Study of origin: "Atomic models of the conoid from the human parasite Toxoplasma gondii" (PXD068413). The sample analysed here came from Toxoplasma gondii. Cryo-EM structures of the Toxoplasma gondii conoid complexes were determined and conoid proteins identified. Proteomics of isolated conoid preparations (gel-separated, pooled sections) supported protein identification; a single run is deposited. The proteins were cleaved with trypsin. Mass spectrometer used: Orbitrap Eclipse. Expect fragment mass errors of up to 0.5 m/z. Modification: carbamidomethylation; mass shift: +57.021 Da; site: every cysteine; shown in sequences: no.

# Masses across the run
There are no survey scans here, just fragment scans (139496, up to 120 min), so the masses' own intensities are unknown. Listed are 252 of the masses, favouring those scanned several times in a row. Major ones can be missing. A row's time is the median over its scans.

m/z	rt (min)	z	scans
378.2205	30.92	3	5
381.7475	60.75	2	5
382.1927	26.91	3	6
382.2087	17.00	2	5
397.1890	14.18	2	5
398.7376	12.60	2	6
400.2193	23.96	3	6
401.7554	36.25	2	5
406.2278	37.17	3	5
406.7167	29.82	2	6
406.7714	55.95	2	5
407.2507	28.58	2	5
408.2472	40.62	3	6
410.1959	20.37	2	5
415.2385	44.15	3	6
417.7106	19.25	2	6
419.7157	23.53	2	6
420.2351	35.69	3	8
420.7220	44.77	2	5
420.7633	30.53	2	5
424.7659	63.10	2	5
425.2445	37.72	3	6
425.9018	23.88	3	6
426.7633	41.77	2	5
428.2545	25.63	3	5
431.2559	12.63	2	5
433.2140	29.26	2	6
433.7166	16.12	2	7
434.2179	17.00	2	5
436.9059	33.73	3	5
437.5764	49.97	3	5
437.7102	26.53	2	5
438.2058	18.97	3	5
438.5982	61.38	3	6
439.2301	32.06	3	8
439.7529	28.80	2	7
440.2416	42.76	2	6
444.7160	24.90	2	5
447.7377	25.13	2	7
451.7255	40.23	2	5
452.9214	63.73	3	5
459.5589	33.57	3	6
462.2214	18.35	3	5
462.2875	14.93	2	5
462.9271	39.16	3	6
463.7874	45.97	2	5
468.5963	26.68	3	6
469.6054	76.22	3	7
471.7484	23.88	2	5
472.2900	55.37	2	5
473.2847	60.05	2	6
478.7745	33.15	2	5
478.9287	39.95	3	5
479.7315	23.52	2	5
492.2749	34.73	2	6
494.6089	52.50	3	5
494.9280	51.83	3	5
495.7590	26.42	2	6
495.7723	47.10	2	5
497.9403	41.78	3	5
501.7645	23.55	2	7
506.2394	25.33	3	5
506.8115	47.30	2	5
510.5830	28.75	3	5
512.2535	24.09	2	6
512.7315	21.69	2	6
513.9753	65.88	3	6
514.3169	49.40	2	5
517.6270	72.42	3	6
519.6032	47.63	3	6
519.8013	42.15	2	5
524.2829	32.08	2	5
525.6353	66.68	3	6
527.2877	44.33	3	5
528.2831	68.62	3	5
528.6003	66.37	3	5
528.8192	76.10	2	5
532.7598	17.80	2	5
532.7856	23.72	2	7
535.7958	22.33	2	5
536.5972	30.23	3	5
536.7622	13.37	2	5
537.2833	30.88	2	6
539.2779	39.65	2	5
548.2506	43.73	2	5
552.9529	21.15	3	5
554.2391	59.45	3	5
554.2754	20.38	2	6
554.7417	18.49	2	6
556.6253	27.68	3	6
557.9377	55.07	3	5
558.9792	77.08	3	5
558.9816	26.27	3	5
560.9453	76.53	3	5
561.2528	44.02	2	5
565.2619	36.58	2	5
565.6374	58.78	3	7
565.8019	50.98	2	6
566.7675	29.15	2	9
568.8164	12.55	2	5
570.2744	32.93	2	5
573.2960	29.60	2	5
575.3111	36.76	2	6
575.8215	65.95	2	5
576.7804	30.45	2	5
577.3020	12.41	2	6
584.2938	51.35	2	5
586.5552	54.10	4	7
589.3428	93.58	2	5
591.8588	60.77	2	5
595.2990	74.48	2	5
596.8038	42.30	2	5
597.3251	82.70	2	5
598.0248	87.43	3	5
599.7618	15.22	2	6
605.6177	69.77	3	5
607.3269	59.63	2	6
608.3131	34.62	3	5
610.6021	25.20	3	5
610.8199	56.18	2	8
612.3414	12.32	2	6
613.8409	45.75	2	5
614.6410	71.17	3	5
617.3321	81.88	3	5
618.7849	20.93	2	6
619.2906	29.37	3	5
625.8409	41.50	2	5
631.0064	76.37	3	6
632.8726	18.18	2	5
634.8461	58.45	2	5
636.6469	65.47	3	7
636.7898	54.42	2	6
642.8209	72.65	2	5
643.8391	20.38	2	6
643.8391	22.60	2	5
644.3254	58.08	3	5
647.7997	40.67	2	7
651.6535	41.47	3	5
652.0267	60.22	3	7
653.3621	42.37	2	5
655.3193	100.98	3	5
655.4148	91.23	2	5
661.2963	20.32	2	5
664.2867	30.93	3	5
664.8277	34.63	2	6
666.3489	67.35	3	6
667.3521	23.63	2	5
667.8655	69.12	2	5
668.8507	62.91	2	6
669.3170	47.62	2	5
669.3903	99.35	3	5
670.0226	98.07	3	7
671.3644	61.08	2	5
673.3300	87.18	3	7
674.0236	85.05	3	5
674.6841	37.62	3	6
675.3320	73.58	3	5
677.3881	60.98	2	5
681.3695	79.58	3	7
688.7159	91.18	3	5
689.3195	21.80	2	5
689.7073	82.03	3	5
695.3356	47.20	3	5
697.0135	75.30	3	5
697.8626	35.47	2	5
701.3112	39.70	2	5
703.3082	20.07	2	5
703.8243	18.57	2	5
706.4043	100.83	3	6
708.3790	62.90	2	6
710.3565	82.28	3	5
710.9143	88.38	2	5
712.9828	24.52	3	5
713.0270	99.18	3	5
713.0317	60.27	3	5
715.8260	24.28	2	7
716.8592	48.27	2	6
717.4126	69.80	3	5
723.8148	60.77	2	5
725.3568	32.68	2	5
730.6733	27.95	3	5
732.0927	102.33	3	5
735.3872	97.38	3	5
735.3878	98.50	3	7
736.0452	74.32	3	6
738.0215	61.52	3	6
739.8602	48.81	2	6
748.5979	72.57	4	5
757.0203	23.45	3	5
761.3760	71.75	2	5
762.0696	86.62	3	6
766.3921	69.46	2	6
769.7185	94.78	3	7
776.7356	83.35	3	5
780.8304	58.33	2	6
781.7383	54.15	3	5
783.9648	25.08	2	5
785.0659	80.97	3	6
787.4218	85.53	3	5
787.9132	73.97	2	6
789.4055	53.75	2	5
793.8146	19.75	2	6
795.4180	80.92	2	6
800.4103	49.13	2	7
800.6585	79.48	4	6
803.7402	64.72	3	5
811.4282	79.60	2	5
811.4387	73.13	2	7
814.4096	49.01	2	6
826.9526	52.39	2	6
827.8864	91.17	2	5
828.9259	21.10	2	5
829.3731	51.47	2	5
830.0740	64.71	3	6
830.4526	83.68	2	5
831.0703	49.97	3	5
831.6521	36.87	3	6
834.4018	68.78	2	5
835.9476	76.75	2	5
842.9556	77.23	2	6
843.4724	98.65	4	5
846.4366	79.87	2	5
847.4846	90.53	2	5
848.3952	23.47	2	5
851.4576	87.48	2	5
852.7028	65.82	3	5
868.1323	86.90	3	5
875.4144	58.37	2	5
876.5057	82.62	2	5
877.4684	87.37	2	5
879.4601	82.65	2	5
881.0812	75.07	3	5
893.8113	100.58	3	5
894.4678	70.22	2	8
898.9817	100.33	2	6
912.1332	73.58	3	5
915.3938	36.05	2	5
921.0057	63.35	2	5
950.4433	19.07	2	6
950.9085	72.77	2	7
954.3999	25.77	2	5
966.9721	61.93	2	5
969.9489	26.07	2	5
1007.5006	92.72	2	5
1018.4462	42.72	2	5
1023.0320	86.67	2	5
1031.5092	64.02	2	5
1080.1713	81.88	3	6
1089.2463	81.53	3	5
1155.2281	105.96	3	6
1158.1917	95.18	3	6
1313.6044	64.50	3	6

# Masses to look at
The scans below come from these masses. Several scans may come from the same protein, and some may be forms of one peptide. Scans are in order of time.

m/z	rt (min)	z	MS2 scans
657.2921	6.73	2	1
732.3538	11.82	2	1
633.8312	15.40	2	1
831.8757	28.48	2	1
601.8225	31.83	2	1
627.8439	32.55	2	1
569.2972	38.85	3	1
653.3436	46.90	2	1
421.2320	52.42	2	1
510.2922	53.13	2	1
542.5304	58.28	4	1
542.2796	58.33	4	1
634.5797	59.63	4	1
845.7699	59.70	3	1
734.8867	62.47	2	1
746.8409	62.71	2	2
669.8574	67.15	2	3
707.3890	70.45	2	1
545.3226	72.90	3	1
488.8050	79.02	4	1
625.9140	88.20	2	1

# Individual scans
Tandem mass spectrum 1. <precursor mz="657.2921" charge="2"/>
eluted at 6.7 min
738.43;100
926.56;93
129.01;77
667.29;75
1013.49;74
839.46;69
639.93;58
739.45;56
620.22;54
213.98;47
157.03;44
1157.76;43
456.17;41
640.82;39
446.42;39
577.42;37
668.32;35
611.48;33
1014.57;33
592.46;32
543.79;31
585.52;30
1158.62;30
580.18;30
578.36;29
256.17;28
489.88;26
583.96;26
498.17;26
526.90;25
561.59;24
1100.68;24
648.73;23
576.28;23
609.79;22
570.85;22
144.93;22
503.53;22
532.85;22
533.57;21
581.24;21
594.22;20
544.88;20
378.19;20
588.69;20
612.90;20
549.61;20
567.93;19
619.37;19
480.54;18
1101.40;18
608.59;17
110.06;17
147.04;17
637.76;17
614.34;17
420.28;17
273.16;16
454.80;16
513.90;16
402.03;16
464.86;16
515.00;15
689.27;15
Best candidate: GVGSSSTASCSSAR
ID confidence: 99%
Peak identities:
m/z 129.01: a2
m/z 157.03: b2
m/z 213.98: b3
m/z 273.16: a4
m/z 420.28: y4
m/z 576.28: b7
m/z 580.18: y5
m/z 667.29: y6
m/z 668.32: y6 13C
m/z 738.43: y7
m/z 739.45: y7 13C
m/z 839.46: y8
m/z 926.56: y9
m/z 1013.49: y10
m/z 1014.57: y10 13C
m/z 1100.68: y11
m/z 1157.76: y12
m/z 1158.62: y12 13C

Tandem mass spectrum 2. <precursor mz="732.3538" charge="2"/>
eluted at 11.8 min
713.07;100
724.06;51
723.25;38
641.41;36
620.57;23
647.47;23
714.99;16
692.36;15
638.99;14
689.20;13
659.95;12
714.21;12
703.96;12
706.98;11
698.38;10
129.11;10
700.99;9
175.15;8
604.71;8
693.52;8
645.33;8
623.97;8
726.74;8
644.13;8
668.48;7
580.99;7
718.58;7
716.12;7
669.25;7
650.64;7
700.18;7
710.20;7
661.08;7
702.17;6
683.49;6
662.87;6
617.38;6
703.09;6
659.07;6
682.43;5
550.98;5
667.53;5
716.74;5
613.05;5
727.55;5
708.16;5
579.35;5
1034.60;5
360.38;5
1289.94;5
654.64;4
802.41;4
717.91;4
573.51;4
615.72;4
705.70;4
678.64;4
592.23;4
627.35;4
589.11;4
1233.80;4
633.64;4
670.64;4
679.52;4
Best candidate: SSLEGSTAPHHGQR
ID confidence: 95%
Peak identities:
m/z 175.15: y1 or b2
m/z 360.38: y3
m/z 617.38: y5-NH3
m/z 689.20: y13^2+
m/z 723.25: precursor-H2O^2+

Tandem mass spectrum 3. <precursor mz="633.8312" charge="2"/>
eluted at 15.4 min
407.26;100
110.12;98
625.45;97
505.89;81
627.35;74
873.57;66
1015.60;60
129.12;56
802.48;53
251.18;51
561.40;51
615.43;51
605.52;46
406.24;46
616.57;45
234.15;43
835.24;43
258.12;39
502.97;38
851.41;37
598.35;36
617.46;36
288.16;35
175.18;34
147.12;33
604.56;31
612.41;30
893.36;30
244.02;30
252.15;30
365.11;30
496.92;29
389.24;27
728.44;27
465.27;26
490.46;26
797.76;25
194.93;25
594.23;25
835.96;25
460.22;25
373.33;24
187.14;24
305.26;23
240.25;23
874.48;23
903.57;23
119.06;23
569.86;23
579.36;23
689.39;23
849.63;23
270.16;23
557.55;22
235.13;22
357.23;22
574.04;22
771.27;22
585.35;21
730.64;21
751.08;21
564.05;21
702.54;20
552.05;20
Best candidate: AGQHALQVASER
ID confidence: 98%
Peak identities:
m/z 110.12: immonium H
m/z 129.12: b2
m/z 175.18: y1
m/z 240.25: b3-NH3
m/z 373.33: y3-H2O
m/z 465.27: b5
m/z 505.89: y9^2+
m/z 561.40: y5
m/z 569.86: y10^2+
m/z 598.35: y11^2+
m/z 689.39: y6
m/z 802.48: y7
m/z 873.57: y8
m/z 874.48: y8 13C

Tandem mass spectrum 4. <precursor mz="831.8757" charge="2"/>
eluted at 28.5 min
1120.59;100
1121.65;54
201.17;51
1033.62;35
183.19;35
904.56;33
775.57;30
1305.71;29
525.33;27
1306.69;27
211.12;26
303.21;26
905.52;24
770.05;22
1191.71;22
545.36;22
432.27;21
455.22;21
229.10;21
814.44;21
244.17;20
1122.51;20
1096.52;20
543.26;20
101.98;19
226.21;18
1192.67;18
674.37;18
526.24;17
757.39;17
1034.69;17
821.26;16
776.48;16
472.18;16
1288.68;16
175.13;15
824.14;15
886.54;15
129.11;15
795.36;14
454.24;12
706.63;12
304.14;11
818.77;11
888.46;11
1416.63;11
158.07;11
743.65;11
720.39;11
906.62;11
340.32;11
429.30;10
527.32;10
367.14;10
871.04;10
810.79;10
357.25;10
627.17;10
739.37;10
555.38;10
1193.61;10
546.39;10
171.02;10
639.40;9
Best candidate: EVENASEETELEQR
ID confidence: 99%
Peak identities:
m/z 101.98: a1
m/z 158.07: y1-NH3
m/z 175.13: y1
m/z 201.17: a2
m/z 211.12: b2-H2O
m/z 229.10: b2
m/z 303.21: y2
m/z 340.32: b3-H2O
m/z 432.27: y3
m/z 454.24: b4-H2O
m/z 455.22: b4-NH3
m/z 472.18: b4
m/z 525.33: b5-H2O
m/z 543.26: b5
m/z 545.36: y4
m/z 546.39: y4 13C
m/z 674.37: y5
m/z 757.39: y6-H2O
m/z 775.57: y6
m/z 776.48: y6 13C
m/z 886.54: y7-H2O
m/z 888.46: b8
m/z 904.56: y7
m/z 905.52: y7 13C
m/z 1033.62: y8
m/z 1034.69: y8 13C
m/z 1120.59: y9
m/z 1121.65: y9 13C
m/z 1191.71: y10
m/z 1192.67: y10 13C
m/z 1288.68: y11-NH3
m/z 1305.71: y11
m/z 1306.69: y11 13C
m/z 1416.63: y12-H2O

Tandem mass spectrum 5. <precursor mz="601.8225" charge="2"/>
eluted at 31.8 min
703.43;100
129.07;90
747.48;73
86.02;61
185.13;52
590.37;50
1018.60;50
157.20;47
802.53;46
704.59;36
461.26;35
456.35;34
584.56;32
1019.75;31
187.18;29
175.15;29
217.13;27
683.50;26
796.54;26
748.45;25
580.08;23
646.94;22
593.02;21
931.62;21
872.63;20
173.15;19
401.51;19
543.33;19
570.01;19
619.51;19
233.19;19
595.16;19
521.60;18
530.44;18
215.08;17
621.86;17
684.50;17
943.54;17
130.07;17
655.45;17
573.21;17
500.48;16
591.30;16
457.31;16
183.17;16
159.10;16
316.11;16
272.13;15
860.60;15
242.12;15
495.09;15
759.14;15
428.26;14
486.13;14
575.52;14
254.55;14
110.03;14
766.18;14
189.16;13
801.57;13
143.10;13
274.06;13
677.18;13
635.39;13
Best candidate: LASEVLEQSAR
ID confidence: 99%
Peak identities:
m/z 157.20: a2 or y1-H2O
m/z 175.15: y1
m/z 185.13: b2
m/z 272.13: b3
m/z 461.26: y4
m/z 500.48: b5
m/z 590.37: y5
m/z 591.30: y5 13C
m/z 593.02: precursor-H2O^2+
m/z 703.43: y6
m/z 704.59: y6 13C
m/z 802.53: y7
m/z 931.62: y8
m/z 1018.60: y9
m/z 1019.75: y9 13C

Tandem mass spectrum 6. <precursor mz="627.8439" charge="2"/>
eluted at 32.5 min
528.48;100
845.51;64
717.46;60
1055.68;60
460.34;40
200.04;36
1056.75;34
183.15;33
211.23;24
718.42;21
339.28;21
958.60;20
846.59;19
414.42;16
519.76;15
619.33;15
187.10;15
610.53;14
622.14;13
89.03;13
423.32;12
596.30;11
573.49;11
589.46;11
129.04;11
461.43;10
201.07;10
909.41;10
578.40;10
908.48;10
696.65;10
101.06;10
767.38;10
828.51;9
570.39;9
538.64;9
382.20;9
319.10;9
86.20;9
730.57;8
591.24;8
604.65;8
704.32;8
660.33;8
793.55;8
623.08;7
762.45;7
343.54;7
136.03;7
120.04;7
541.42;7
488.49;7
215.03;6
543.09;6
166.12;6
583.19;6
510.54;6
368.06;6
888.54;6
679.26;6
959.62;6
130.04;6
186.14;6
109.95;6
Best candidate: AQPLQGSLPTSR
ID confidence: 99%
Peak identities:
m/z 86.20: immonium L/I
m/z 183.15: b2-NH3
m/z 200.04: b2
m/z 414.42: y8-H2O^2+
m/z 423.32: y8^2+
m/z 460.34: y4
m/z 461.43: y4 13C
m/z 528.48: y10^2+
m/z 573.49: y5
m/z 578.40: b6-NH3
m/z 660.33: y6
m/z 717.46: y7
m/z 718.42: y7 13C
m/z 828.51: y8-NH3
m/z 845.51: y8
m/z 846.59: y8 13C
m/z 958.60: y9
m/z 959.62: y9 13C
m/z 1055.68: y10
m/z 1056.75: y10 13C

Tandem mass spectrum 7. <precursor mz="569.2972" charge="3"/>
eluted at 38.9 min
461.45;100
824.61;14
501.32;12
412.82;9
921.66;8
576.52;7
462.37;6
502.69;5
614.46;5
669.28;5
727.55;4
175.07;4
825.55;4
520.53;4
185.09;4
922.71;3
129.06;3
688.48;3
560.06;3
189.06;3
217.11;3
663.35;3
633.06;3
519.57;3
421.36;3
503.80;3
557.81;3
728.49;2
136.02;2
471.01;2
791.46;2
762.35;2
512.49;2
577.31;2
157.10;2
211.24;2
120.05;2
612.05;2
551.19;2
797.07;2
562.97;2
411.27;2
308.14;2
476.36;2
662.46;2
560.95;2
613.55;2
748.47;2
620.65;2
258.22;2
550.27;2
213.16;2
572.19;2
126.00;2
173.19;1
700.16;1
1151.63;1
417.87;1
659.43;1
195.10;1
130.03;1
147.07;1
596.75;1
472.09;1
Best candidate: LAEQIFGGQVHDVHR
ID confidence: 90%
Peak identities:
m/z 175.07: y1
m/z 185.09: b2
m/z 502.69: y9^2+
m/z 576.52: y10^2+
m/z 633.06: y11^2+
m/z 663.35: y5
m/z 762.35: y6

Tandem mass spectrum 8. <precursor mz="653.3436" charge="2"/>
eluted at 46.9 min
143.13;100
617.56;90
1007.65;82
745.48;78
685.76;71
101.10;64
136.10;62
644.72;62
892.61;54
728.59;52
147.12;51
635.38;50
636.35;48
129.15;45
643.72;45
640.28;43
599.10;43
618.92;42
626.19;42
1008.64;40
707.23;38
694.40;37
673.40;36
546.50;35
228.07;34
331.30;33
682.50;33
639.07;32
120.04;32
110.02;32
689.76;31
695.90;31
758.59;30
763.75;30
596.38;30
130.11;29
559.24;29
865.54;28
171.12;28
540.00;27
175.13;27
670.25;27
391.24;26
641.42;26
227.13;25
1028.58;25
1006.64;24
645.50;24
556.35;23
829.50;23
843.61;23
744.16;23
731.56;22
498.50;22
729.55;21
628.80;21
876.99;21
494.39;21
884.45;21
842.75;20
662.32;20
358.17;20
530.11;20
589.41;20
Best candidate: GLQDFQASQAIK
ID confidence: 99%
Peak identities:
m/z 120.04: immonium F
m/z 129.15: y1-H2O
m/z 143.13: a2
m/z 147.12: y1
m/z 171.12: b2
m/z 331.30: y3
m/z 546.50: y5
m/z 617.56: y6
m/z 644.72: precursor-H2O^2+
m/z 745.48: y7
m/z 829.50: b8-H2O
m/z 892.61: y8
m/z 1007.65: y9
m/z 1008.64: y9 13C
m/z 1028.58: b10-H2O

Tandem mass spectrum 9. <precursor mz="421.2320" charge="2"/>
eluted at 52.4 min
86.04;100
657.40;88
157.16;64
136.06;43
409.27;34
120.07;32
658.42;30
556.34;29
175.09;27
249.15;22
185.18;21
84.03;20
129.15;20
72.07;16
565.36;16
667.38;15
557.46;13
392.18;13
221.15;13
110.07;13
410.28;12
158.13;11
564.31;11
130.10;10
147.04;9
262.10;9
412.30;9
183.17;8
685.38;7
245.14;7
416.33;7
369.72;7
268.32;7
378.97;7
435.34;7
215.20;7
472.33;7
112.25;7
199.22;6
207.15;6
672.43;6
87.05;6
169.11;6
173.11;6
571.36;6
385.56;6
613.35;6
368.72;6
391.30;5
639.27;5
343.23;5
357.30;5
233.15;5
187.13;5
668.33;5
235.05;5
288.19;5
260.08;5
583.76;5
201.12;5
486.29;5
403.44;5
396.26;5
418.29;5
Best candidate: ALTFFSR
ID confidence: 95%
Peak identities:
m/z 86.04: immonium L/I
m/z 120.07: immonium F
m/z 157.16: a2 or y1-H2O
m/z 175.09: y1
m/z 185.18: b2
m/z 245.14: y2-NH3
m/z 262.10: y2
m/z 391.30: y3-H2O
m/z 392.18: y3-NH3
m/z 409.27: y3
m/z 410.28: y3 13C
m/z 412.30: precursor-H2O^2+
m/z 556.34: y4
m/z 557.46: y4 13C
m/z 657.40: y5
m/z 658.42: y5 13C
m/z 667.38: b6
m/z 668.33: b6 13C

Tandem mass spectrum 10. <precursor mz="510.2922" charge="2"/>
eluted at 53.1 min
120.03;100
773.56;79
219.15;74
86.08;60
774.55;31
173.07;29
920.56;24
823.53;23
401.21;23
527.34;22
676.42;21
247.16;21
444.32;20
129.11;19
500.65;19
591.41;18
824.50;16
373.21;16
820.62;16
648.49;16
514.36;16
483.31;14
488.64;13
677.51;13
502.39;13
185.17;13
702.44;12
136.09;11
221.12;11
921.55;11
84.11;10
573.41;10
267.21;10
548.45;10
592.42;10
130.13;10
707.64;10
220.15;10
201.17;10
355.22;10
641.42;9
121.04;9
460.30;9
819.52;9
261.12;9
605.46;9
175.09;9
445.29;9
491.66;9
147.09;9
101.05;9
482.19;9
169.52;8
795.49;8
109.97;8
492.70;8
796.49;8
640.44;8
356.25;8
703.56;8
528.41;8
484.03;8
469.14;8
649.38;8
Best candidate: VFAEEAILK
ID confidence: 99%
Peak identities:
m/z 86.08: immonium L/I
m/z 120.03: immonium F
m/z 129.11: y1-H2O
m/z 147.09: y1
m/z 219.15: a2
m/z 247.16: b2
m/z 373.21: y3
m/z 444.32: y4
m/z 573.41: y5
m/z 702.44: y6
m/z 773.56: y7
m/z 774.55: y7 13C
m/z 920.56: y8
m/z 921.55: y8 13C

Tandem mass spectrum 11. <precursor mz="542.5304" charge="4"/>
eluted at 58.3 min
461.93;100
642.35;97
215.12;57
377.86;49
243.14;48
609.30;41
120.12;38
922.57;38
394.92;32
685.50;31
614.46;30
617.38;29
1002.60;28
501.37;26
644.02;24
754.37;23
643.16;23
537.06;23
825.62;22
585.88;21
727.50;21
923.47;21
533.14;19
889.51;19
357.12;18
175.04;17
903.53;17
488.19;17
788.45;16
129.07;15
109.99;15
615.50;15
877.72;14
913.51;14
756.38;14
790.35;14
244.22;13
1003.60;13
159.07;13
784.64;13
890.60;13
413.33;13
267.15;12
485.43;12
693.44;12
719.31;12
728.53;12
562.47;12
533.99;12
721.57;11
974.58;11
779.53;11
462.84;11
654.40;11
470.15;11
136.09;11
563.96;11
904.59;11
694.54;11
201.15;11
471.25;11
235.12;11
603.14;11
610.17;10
Best candidate: LEVAGDRFDAGLPAHEEALR selected as M+1
ID confidence: 99%
Peak identities:
m/z 109.99: immonium H
m/z 120.12: immonium F
m/z 175.04: y1
m/z 215.12: a2
m/z 243.14: b2
m/z 377.86: y6^2+
m/z 413.33: b4
m/z 461.93: y8^2+
m/z 488.19: y4
m/z 609.30: y17^3+
m/z 617.38: y5
m/z 642.35: y18^3+
m/z 685.50: y19^3+
m/z 754.37: y6
m/z 877.72: y16^2+
m/z 922.57: y8
m/z 923.47: y8 13C

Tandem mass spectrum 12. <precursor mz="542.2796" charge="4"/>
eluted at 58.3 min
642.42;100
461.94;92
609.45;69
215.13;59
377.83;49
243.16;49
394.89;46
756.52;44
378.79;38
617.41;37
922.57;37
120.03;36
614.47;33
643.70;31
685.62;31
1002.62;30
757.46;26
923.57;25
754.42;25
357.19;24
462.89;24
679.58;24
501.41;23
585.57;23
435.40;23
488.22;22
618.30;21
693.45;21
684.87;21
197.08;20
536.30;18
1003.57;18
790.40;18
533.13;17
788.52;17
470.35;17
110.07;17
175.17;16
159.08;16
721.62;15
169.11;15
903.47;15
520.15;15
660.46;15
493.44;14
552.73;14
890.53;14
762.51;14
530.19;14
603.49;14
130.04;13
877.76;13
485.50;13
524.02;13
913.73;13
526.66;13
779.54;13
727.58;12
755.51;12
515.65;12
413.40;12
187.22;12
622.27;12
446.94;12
Best candidate: LEVAGDRFDAGLPAHEEALR
ID confidence: 99%
Peak identities:
m/z 110.07: immonium H
m/z 120.03: immonium F
m/z 175.17: y1
m/z 215.13: a2
m/z 243.16: b2
m/z 377.83: y6^2+
m/z 413.40: b4 or y7^2+
m/z 461.94: y8^2+
m/z 470.35: b5
m/z 488.22: y4
m/z 609.45: y17^3+
m/z 617.41: y5
m/z 642.42: y18^3+
m/z 754.42: y6
m/z 755.51: y6 13C
m/z 877.76: y16^2+
m/z 922.57: y8
m/z 923.57: y8 13C

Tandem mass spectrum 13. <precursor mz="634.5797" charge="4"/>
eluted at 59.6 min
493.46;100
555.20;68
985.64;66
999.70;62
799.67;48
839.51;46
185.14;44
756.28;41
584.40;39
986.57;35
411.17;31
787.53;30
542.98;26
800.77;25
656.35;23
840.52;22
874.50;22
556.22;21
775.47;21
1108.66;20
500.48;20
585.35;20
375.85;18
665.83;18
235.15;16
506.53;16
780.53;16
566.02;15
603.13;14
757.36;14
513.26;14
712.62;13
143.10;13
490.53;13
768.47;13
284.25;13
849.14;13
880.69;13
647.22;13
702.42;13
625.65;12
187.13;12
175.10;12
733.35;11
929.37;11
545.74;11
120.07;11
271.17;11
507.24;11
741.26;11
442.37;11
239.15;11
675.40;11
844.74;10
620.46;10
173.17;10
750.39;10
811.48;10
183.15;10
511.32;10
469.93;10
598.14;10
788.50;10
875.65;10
Best candidate: TRPSAAPSAVSSLSDPHSPALSFPR
ID confidence: 99%
Peak identities:
m/z 120.07: immonium F
m/z 175.10: y1
m/z 442.37: b4
m/z 469.93: b10^2+
m/z 506.53: y9^2+ or y4
m/z 513.26: b5 or b11^2+
m/z 584.40: b6
m/z 585.35: b6 13C
m/z 675.40: y20^3+
m/z 712.62: y13^2+
m/z 756.28: y14^2+
m/z 768.47: b8
m/z 787.53: y7
m/z 788.50: y7 13C
m/z 799.67: y15^2+
m/z 811.48: a9
m/z 839.51: b9
m/z 840.52: b9 13C
m/z 849.14: y16^2+
m/z 874.50: y8
m/z 875.65: y8 13C
m/z 1108.66: y10

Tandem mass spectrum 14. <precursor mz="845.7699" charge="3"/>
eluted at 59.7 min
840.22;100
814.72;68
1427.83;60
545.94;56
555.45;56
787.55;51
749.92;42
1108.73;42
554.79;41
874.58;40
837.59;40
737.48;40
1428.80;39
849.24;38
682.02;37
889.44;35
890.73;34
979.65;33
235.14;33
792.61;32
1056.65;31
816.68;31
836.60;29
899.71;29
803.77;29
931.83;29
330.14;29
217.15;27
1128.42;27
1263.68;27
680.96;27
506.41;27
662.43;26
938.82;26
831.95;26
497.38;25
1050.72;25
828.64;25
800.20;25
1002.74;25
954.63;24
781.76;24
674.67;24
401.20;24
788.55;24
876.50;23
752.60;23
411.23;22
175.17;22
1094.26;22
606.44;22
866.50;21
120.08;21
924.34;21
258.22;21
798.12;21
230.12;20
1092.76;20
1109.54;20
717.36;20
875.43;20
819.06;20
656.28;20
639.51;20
Same neutral mass as scan 13, in a different charge state and at about the same time. Shared peaks include scan 13's y1, y7, y8, y10 and y16^2+.
Best candidate: TRPSAAPSAVSSLSDPHSPALSFPR
ID confidence: 90%
Peak identities:
m/z 120.08: immonium F
m/z 175.17: y1
m/z 230.12: a2
m/z 258.22: b2
m/z 506.41: y4
m/z 554.79: b17^3+ or y10^2+
m/z 656.28: y12^2+
m/z 787.55: y7
m/z 788.55: y7 13C
m/z 849.24: y16^2+
m/z 874.58: y8
m/z 875.43: y8 13C
m/z 938.82: b10
m/z 1108.73: y10
m/z 1109.54: y10 13C
m/z 1427.83: b15
m/z 1428.80: b15 13C

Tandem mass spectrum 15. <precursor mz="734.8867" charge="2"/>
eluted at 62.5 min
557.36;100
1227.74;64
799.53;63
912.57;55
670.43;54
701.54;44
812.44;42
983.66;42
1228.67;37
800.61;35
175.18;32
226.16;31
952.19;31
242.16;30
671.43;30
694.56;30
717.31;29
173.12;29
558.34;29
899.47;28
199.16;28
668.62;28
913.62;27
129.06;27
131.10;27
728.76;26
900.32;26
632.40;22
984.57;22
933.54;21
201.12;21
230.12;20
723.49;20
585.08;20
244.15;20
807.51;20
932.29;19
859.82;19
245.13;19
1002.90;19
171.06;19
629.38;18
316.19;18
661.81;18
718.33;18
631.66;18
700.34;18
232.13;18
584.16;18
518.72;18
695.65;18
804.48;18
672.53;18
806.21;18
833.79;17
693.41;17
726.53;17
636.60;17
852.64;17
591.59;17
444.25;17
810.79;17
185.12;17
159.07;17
Best candidate: LQDEALEIPVEGR
ID confidence: 99%
Peak identities:
m/z 175.18: y1
m/z 232.13: y2
m/z 242.16: b2
m/z 557.36: y5 or b5
m/z 670.43: y6
m/z 671.43: y6 13C
m/z 799.53: y7
m/z 800.61: y7 13C
m/z 912.57: y8
m/z 913.62: y8 13C
m/z 983.66: y9
m/z 984.57: y9 13C
m/z 1227.74: y11
m/z 1228.67: y11 13C

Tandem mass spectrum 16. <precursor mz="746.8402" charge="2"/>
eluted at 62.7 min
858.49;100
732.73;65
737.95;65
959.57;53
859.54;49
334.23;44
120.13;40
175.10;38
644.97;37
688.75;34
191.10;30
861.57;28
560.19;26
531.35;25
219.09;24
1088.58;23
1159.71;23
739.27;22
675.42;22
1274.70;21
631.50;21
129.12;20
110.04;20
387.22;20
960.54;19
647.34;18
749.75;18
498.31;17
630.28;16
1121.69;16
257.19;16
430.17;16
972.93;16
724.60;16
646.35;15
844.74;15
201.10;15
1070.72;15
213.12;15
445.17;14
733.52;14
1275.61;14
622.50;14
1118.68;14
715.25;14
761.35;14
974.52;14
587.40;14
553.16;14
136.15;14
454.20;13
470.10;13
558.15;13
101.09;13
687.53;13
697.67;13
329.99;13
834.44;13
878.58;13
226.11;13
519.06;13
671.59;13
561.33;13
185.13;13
Best candidate: AFDAETPDDAVWR
ID confidence: 99%
Peak identities:
m/z 120.13: immonium F
m/z 175.10: y1
m/z 191.10: a2
m/z 201.10: b2-H2O
m/z 219.09: b2
m/z 334.23: b3
m/z 387.22: b4-H2O
m/z 531.35: y4
m/z 646.35: y5
m/z 737.95: precursor-H2O^2+
m/z 761.35: y6
m/z 858.49: y7
m/z 859.54: y7 13C
m/z 959.57: y8
m/z 960.54: y8 13C
m/z 1088.58: y9
m/z 1159.71: y10
m/z 1274.70: y11
m/z 1275.61: y11 13C

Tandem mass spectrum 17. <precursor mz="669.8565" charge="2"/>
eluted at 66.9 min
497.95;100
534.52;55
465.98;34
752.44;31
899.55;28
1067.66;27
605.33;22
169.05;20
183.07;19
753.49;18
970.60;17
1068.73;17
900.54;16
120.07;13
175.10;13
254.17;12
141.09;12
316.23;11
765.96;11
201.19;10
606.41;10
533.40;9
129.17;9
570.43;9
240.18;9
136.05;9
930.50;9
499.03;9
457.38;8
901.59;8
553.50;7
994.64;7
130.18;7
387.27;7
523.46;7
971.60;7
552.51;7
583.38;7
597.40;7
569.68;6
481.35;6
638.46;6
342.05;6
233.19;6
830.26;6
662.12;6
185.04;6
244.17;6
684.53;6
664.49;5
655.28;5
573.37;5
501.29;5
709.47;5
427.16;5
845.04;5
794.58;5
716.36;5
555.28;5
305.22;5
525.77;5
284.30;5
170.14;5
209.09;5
Best candidate: LSAPAFFSGGVSAK
ID confidence: 99%
Peak identities:
m/z 120.07: immonium F
m/z 129.17: y1-H2O
m/z 183.07: b2-H2O
m/z 201.19: b2
m/z 244.17: a3
m/z 254.17: b3-H2O
m/z 305.22: y3
m/z 387.27: y4-NH3
m/z 501.29: y6-NH3
m/z 534.52: y11^2+
m/z 605.33: y7
m/z 606.41: y7 13C
m/z 716.36: b7-H2O
m/z 752.44: y8
m/z 753.49: y8 13C
m/z 899.55: y9
m/z 900.54: y9 13C
m/z 970.60: y10
m/z 971.60: y10 13C
m/z 1067.66: y11
m/z 1068.73: y11 13C

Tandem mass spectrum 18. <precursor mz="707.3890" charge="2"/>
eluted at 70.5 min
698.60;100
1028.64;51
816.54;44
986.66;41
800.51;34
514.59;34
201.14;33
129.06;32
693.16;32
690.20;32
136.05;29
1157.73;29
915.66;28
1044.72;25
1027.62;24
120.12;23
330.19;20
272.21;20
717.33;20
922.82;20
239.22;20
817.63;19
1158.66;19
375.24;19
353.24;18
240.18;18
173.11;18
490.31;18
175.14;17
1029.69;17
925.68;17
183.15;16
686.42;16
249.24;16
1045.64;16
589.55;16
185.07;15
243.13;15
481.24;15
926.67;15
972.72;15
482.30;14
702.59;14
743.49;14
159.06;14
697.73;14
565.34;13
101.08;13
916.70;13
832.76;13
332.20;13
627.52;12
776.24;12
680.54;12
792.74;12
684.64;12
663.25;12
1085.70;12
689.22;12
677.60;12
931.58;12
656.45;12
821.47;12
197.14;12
Best candidate: QQIEVNLVDLSR
ID confidence: 99%
Peak identities:
m/z 101.08: a1
m/z 175.14: y1
m/z 239.22: b2-H2O
m/z 353.24: b3-NH3
m/z 375.24: y3
m/z 481.24: b4-H2O
m/z 490.31: y4
m/z 589.55: y5
m/z 698.60: precursor-H2O^2+
m/z 702.59: y6
m/z 816.54: y7
m/z 817.63: y7 13C
m/z 915.66: y8
m/z 916.70: y8 13C
m/z 1027.62: y9-NH3
m/z 1044.72: y9
m/z 1045.64: y9 13C
m/z 1157.73: y10
m/z 1158.66: y10 13C

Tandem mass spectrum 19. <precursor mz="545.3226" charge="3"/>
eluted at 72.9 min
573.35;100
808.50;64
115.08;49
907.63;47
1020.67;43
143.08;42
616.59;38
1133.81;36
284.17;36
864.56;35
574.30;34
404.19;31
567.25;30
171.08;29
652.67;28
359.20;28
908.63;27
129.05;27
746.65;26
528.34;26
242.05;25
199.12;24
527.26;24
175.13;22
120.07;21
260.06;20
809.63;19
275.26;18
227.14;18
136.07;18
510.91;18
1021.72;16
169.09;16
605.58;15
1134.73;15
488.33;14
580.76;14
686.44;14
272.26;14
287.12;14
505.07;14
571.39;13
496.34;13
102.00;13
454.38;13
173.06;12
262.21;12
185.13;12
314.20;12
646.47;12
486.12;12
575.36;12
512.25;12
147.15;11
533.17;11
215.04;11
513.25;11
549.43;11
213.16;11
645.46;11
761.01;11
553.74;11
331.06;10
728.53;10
Best candidate: AASTAVLLVYEQLKK
ID confidence: 99%
Peak identities:
m/z 115.08: a2
m/z 136.07: immonium Y
m/z 143.08: b2
m/z 147.15: y1
m/z 275.26: y2
m/z 331.06: b4
m/z 454.38: y7^2+
m/z 510.91: y8^2+
m/z 616.59: y10^2+
m/z 645.46: y5
m/z 652.67: y11^2+
m/z 746.65: y13^2+
m/z 808.50: y6
m/z 809.63: y6 13C
m/z 907.63: y7
m/z 908.63: y7 13C
m/z 1020.67: y8
m/z 1021.72: y8 13C
m/z 1133.81: y9
m/z 1134.73: y9 13C

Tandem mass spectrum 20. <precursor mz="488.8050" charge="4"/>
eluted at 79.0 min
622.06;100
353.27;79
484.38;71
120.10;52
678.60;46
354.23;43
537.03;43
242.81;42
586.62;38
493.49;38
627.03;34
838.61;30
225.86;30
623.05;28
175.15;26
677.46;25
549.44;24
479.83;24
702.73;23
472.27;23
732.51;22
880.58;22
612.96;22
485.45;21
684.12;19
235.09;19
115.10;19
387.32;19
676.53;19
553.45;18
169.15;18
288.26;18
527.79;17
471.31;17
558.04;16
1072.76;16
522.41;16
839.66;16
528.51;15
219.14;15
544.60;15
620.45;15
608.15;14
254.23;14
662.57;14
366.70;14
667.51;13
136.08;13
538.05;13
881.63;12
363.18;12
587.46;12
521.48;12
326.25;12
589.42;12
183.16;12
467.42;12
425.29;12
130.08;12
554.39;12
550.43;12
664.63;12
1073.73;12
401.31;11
Best candidate: RPVPVAFLPHGALLPVIR
ID confidence: 99%
Peak identities:
m/z 120.10: immonium F
m/z 175.15: y1
m/z 225.86: b4^2+
m/z 242.81: y4^2+
m/z 254.23: b2
m/z 288.26: y2
m/z 326.25: y9^3+
m/z 353.27: b3
m/z 387.32: y3
m/z 484.38: y4
m/z 485.45: y4 13C
m/z 537.03: y10^2+
m/z 549.44: b5
m/z 550.43: b5 13C
m/z 558.04: b10^2+
m/z 586.62: b11^2+
m/z 612.96: b12-H2O^2+
m/z 620.45: b6
m/z 622.06: b12^2+
m/z 678.60: b13^2+
m/z 702.73: y13^2+
m/z 838.61: y8
m/z 839.66: y8 13C
m/z 880.58: b8
m/z 881.63: b8 13C
m/z 1072.76: y10
m/z 1073.73: y10 13C

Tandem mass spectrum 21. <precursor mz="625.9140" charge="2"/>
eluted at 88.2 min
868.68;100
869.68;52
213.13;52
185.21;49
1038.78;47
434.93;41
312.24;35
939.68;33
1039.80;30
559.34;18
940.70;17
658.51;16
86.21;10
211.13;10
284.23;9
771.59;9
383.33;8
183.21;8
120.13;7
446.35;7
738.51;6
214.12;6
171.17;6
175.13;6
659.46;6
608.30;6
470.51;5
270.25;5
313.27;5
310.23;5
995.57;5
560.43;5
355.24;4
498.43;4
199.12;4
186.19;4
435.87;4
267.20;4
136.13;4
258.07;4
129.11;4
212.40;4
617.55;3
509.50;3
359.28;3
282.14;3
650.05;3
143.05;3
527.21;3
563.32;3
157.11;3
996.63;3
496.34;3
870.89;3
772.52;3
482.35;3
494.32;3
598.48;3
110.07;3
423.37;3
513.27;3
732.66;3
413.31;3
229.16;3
Best candidate: LVVAPLVLSAIR
ID confidence: 99%
Peak identities:
m/z 157.11: y1-H2O
m/z 175.13: y1
m/z 185.21: a2
m/z 213.13: b2
m/z 270.25: y2-H2O
m/z 284.23: a3
m/z 312.24: b3
m/z 355.24: a4
m/z 359.28: y3
m/z 383.33: b4
m/z 434.93: y8^2+
m/z 446.35: y4
m/z 470.51: y9^2+
m/z 559.34: y5
m/z 560.43: y5 13C
m/z 658.51: y6
m/z 659.46: y6 13C
m/z 771.59: y7
m/z 772.52: y7 13C
m/z 868.68: y8
m/z 869.68: y8 13C
m/z 939.68: y9
m/z 940.70: y9 13C
m/z 1038.78: y10
m/z 1039.80: y10 13C

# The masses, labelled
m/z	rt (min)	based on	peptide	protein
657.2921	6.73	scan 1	GVGSSSTASCSSAR	HEAT repeat-containing protein 1 (A0A125YY44)
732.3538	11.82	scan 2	SSLEGSTAPHHGQR	HEAT repeat-containing protein 1 (A0A125YY44)
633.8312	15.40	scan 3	AGQHALQVASER	HEAT repeat-containing protein 1 (A0A125YY44)
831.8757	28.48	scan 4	EVENASEETELEQR	HEAT repeat-containing protein 1 (A0A125YY44)
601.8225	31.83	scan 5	LASEVLEQSAR	HEAT repeat-containing protein 1 (A0A125YY44)
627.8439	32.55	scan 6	AQPLQGSLPTSR	HEAT repeat-containing protein 1 (A0A125YY44)
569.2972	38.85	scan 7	LAEQIFGGQVHDVHR	HEAT repeat-containing protein 1 (A0A125YY44)
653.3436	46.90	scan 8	GLQDFQASQAIK	HEAT repeat-containing protein 1 (A0A125YY44)
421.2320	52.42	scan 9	ALTFFSR	HEAT repeat-containing protein 1 (A0A125YY44)
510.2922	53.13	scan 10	VFAEEAILK	HEAT repeat-containing protein 1 (A0A125YY44)
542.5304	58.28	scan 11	LEVAGDRFDAGLPAHEEALR selected as M+1	HEAT repeat-containing protein 1 (A0A125YY44)
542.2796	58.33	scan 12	LEVAGDRFDAGLPAHEEALR	HEAT repeat-containing protein 1 (A0A125YY44)
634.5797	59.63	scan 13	TRPSAAPSAVSSLSDPHSPALSFPR	HEAT repeat-containing protein 1 (A0A125YY44)
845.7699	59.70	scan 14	TRPSAAPSAVSSLSDPHSPALSFPR	HEAT repeat-containing protein 1 (A0A125YY44)
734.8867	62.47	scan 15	LQDEALEIPVEGR	HEAT repeat-containing protein 1 (A0A125YY44)
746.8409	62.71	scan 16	AFDAETPDDAVWR	HEAT repeat-containing protein 1 (A0A125YY44)
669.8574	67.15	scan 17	LSAPAFFSGGVSAK	HEAT repeat-containing protein 1 (A0A125YY44)
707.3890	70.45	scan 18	QQIEVNLVDLSR	HEAT repeat-containing protein 1 (A0A125YY44)
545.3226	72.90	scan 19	AASTAVLLVYEQLKK	HEAT repeat-containing protein 1 (A0A125YY44)
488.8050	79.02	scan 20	RPVPVAFLPHGALLPVIR	Transmembrane protein (S8G9C5)
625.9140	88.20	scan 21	LVVAPLVLSAIR	HEAT repeat-containing protein 1 (A0A125YY44)

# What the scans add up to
- Scans 1, 2, 3, 4, 5, 6, 7, 8, 9, 10, 11, 12, 13, 14, 15, 16, 17, 18, 19 and 21: 18 peptides of HEAT repeat-containing protein 1 (TGME49_311030, A0A125YY44). These scans cover residues 17-30, 493-504, 557-563, 740-753, 1026-1050, 1259-1270, 1631-1642, 1750-1762, 1832-1845, 1953-1972, 2077-2088, 2431-2445, 2509-2531, 3048-3058, 3088-3100, 3179-3190 and 3261-3275 of its 3738 residues.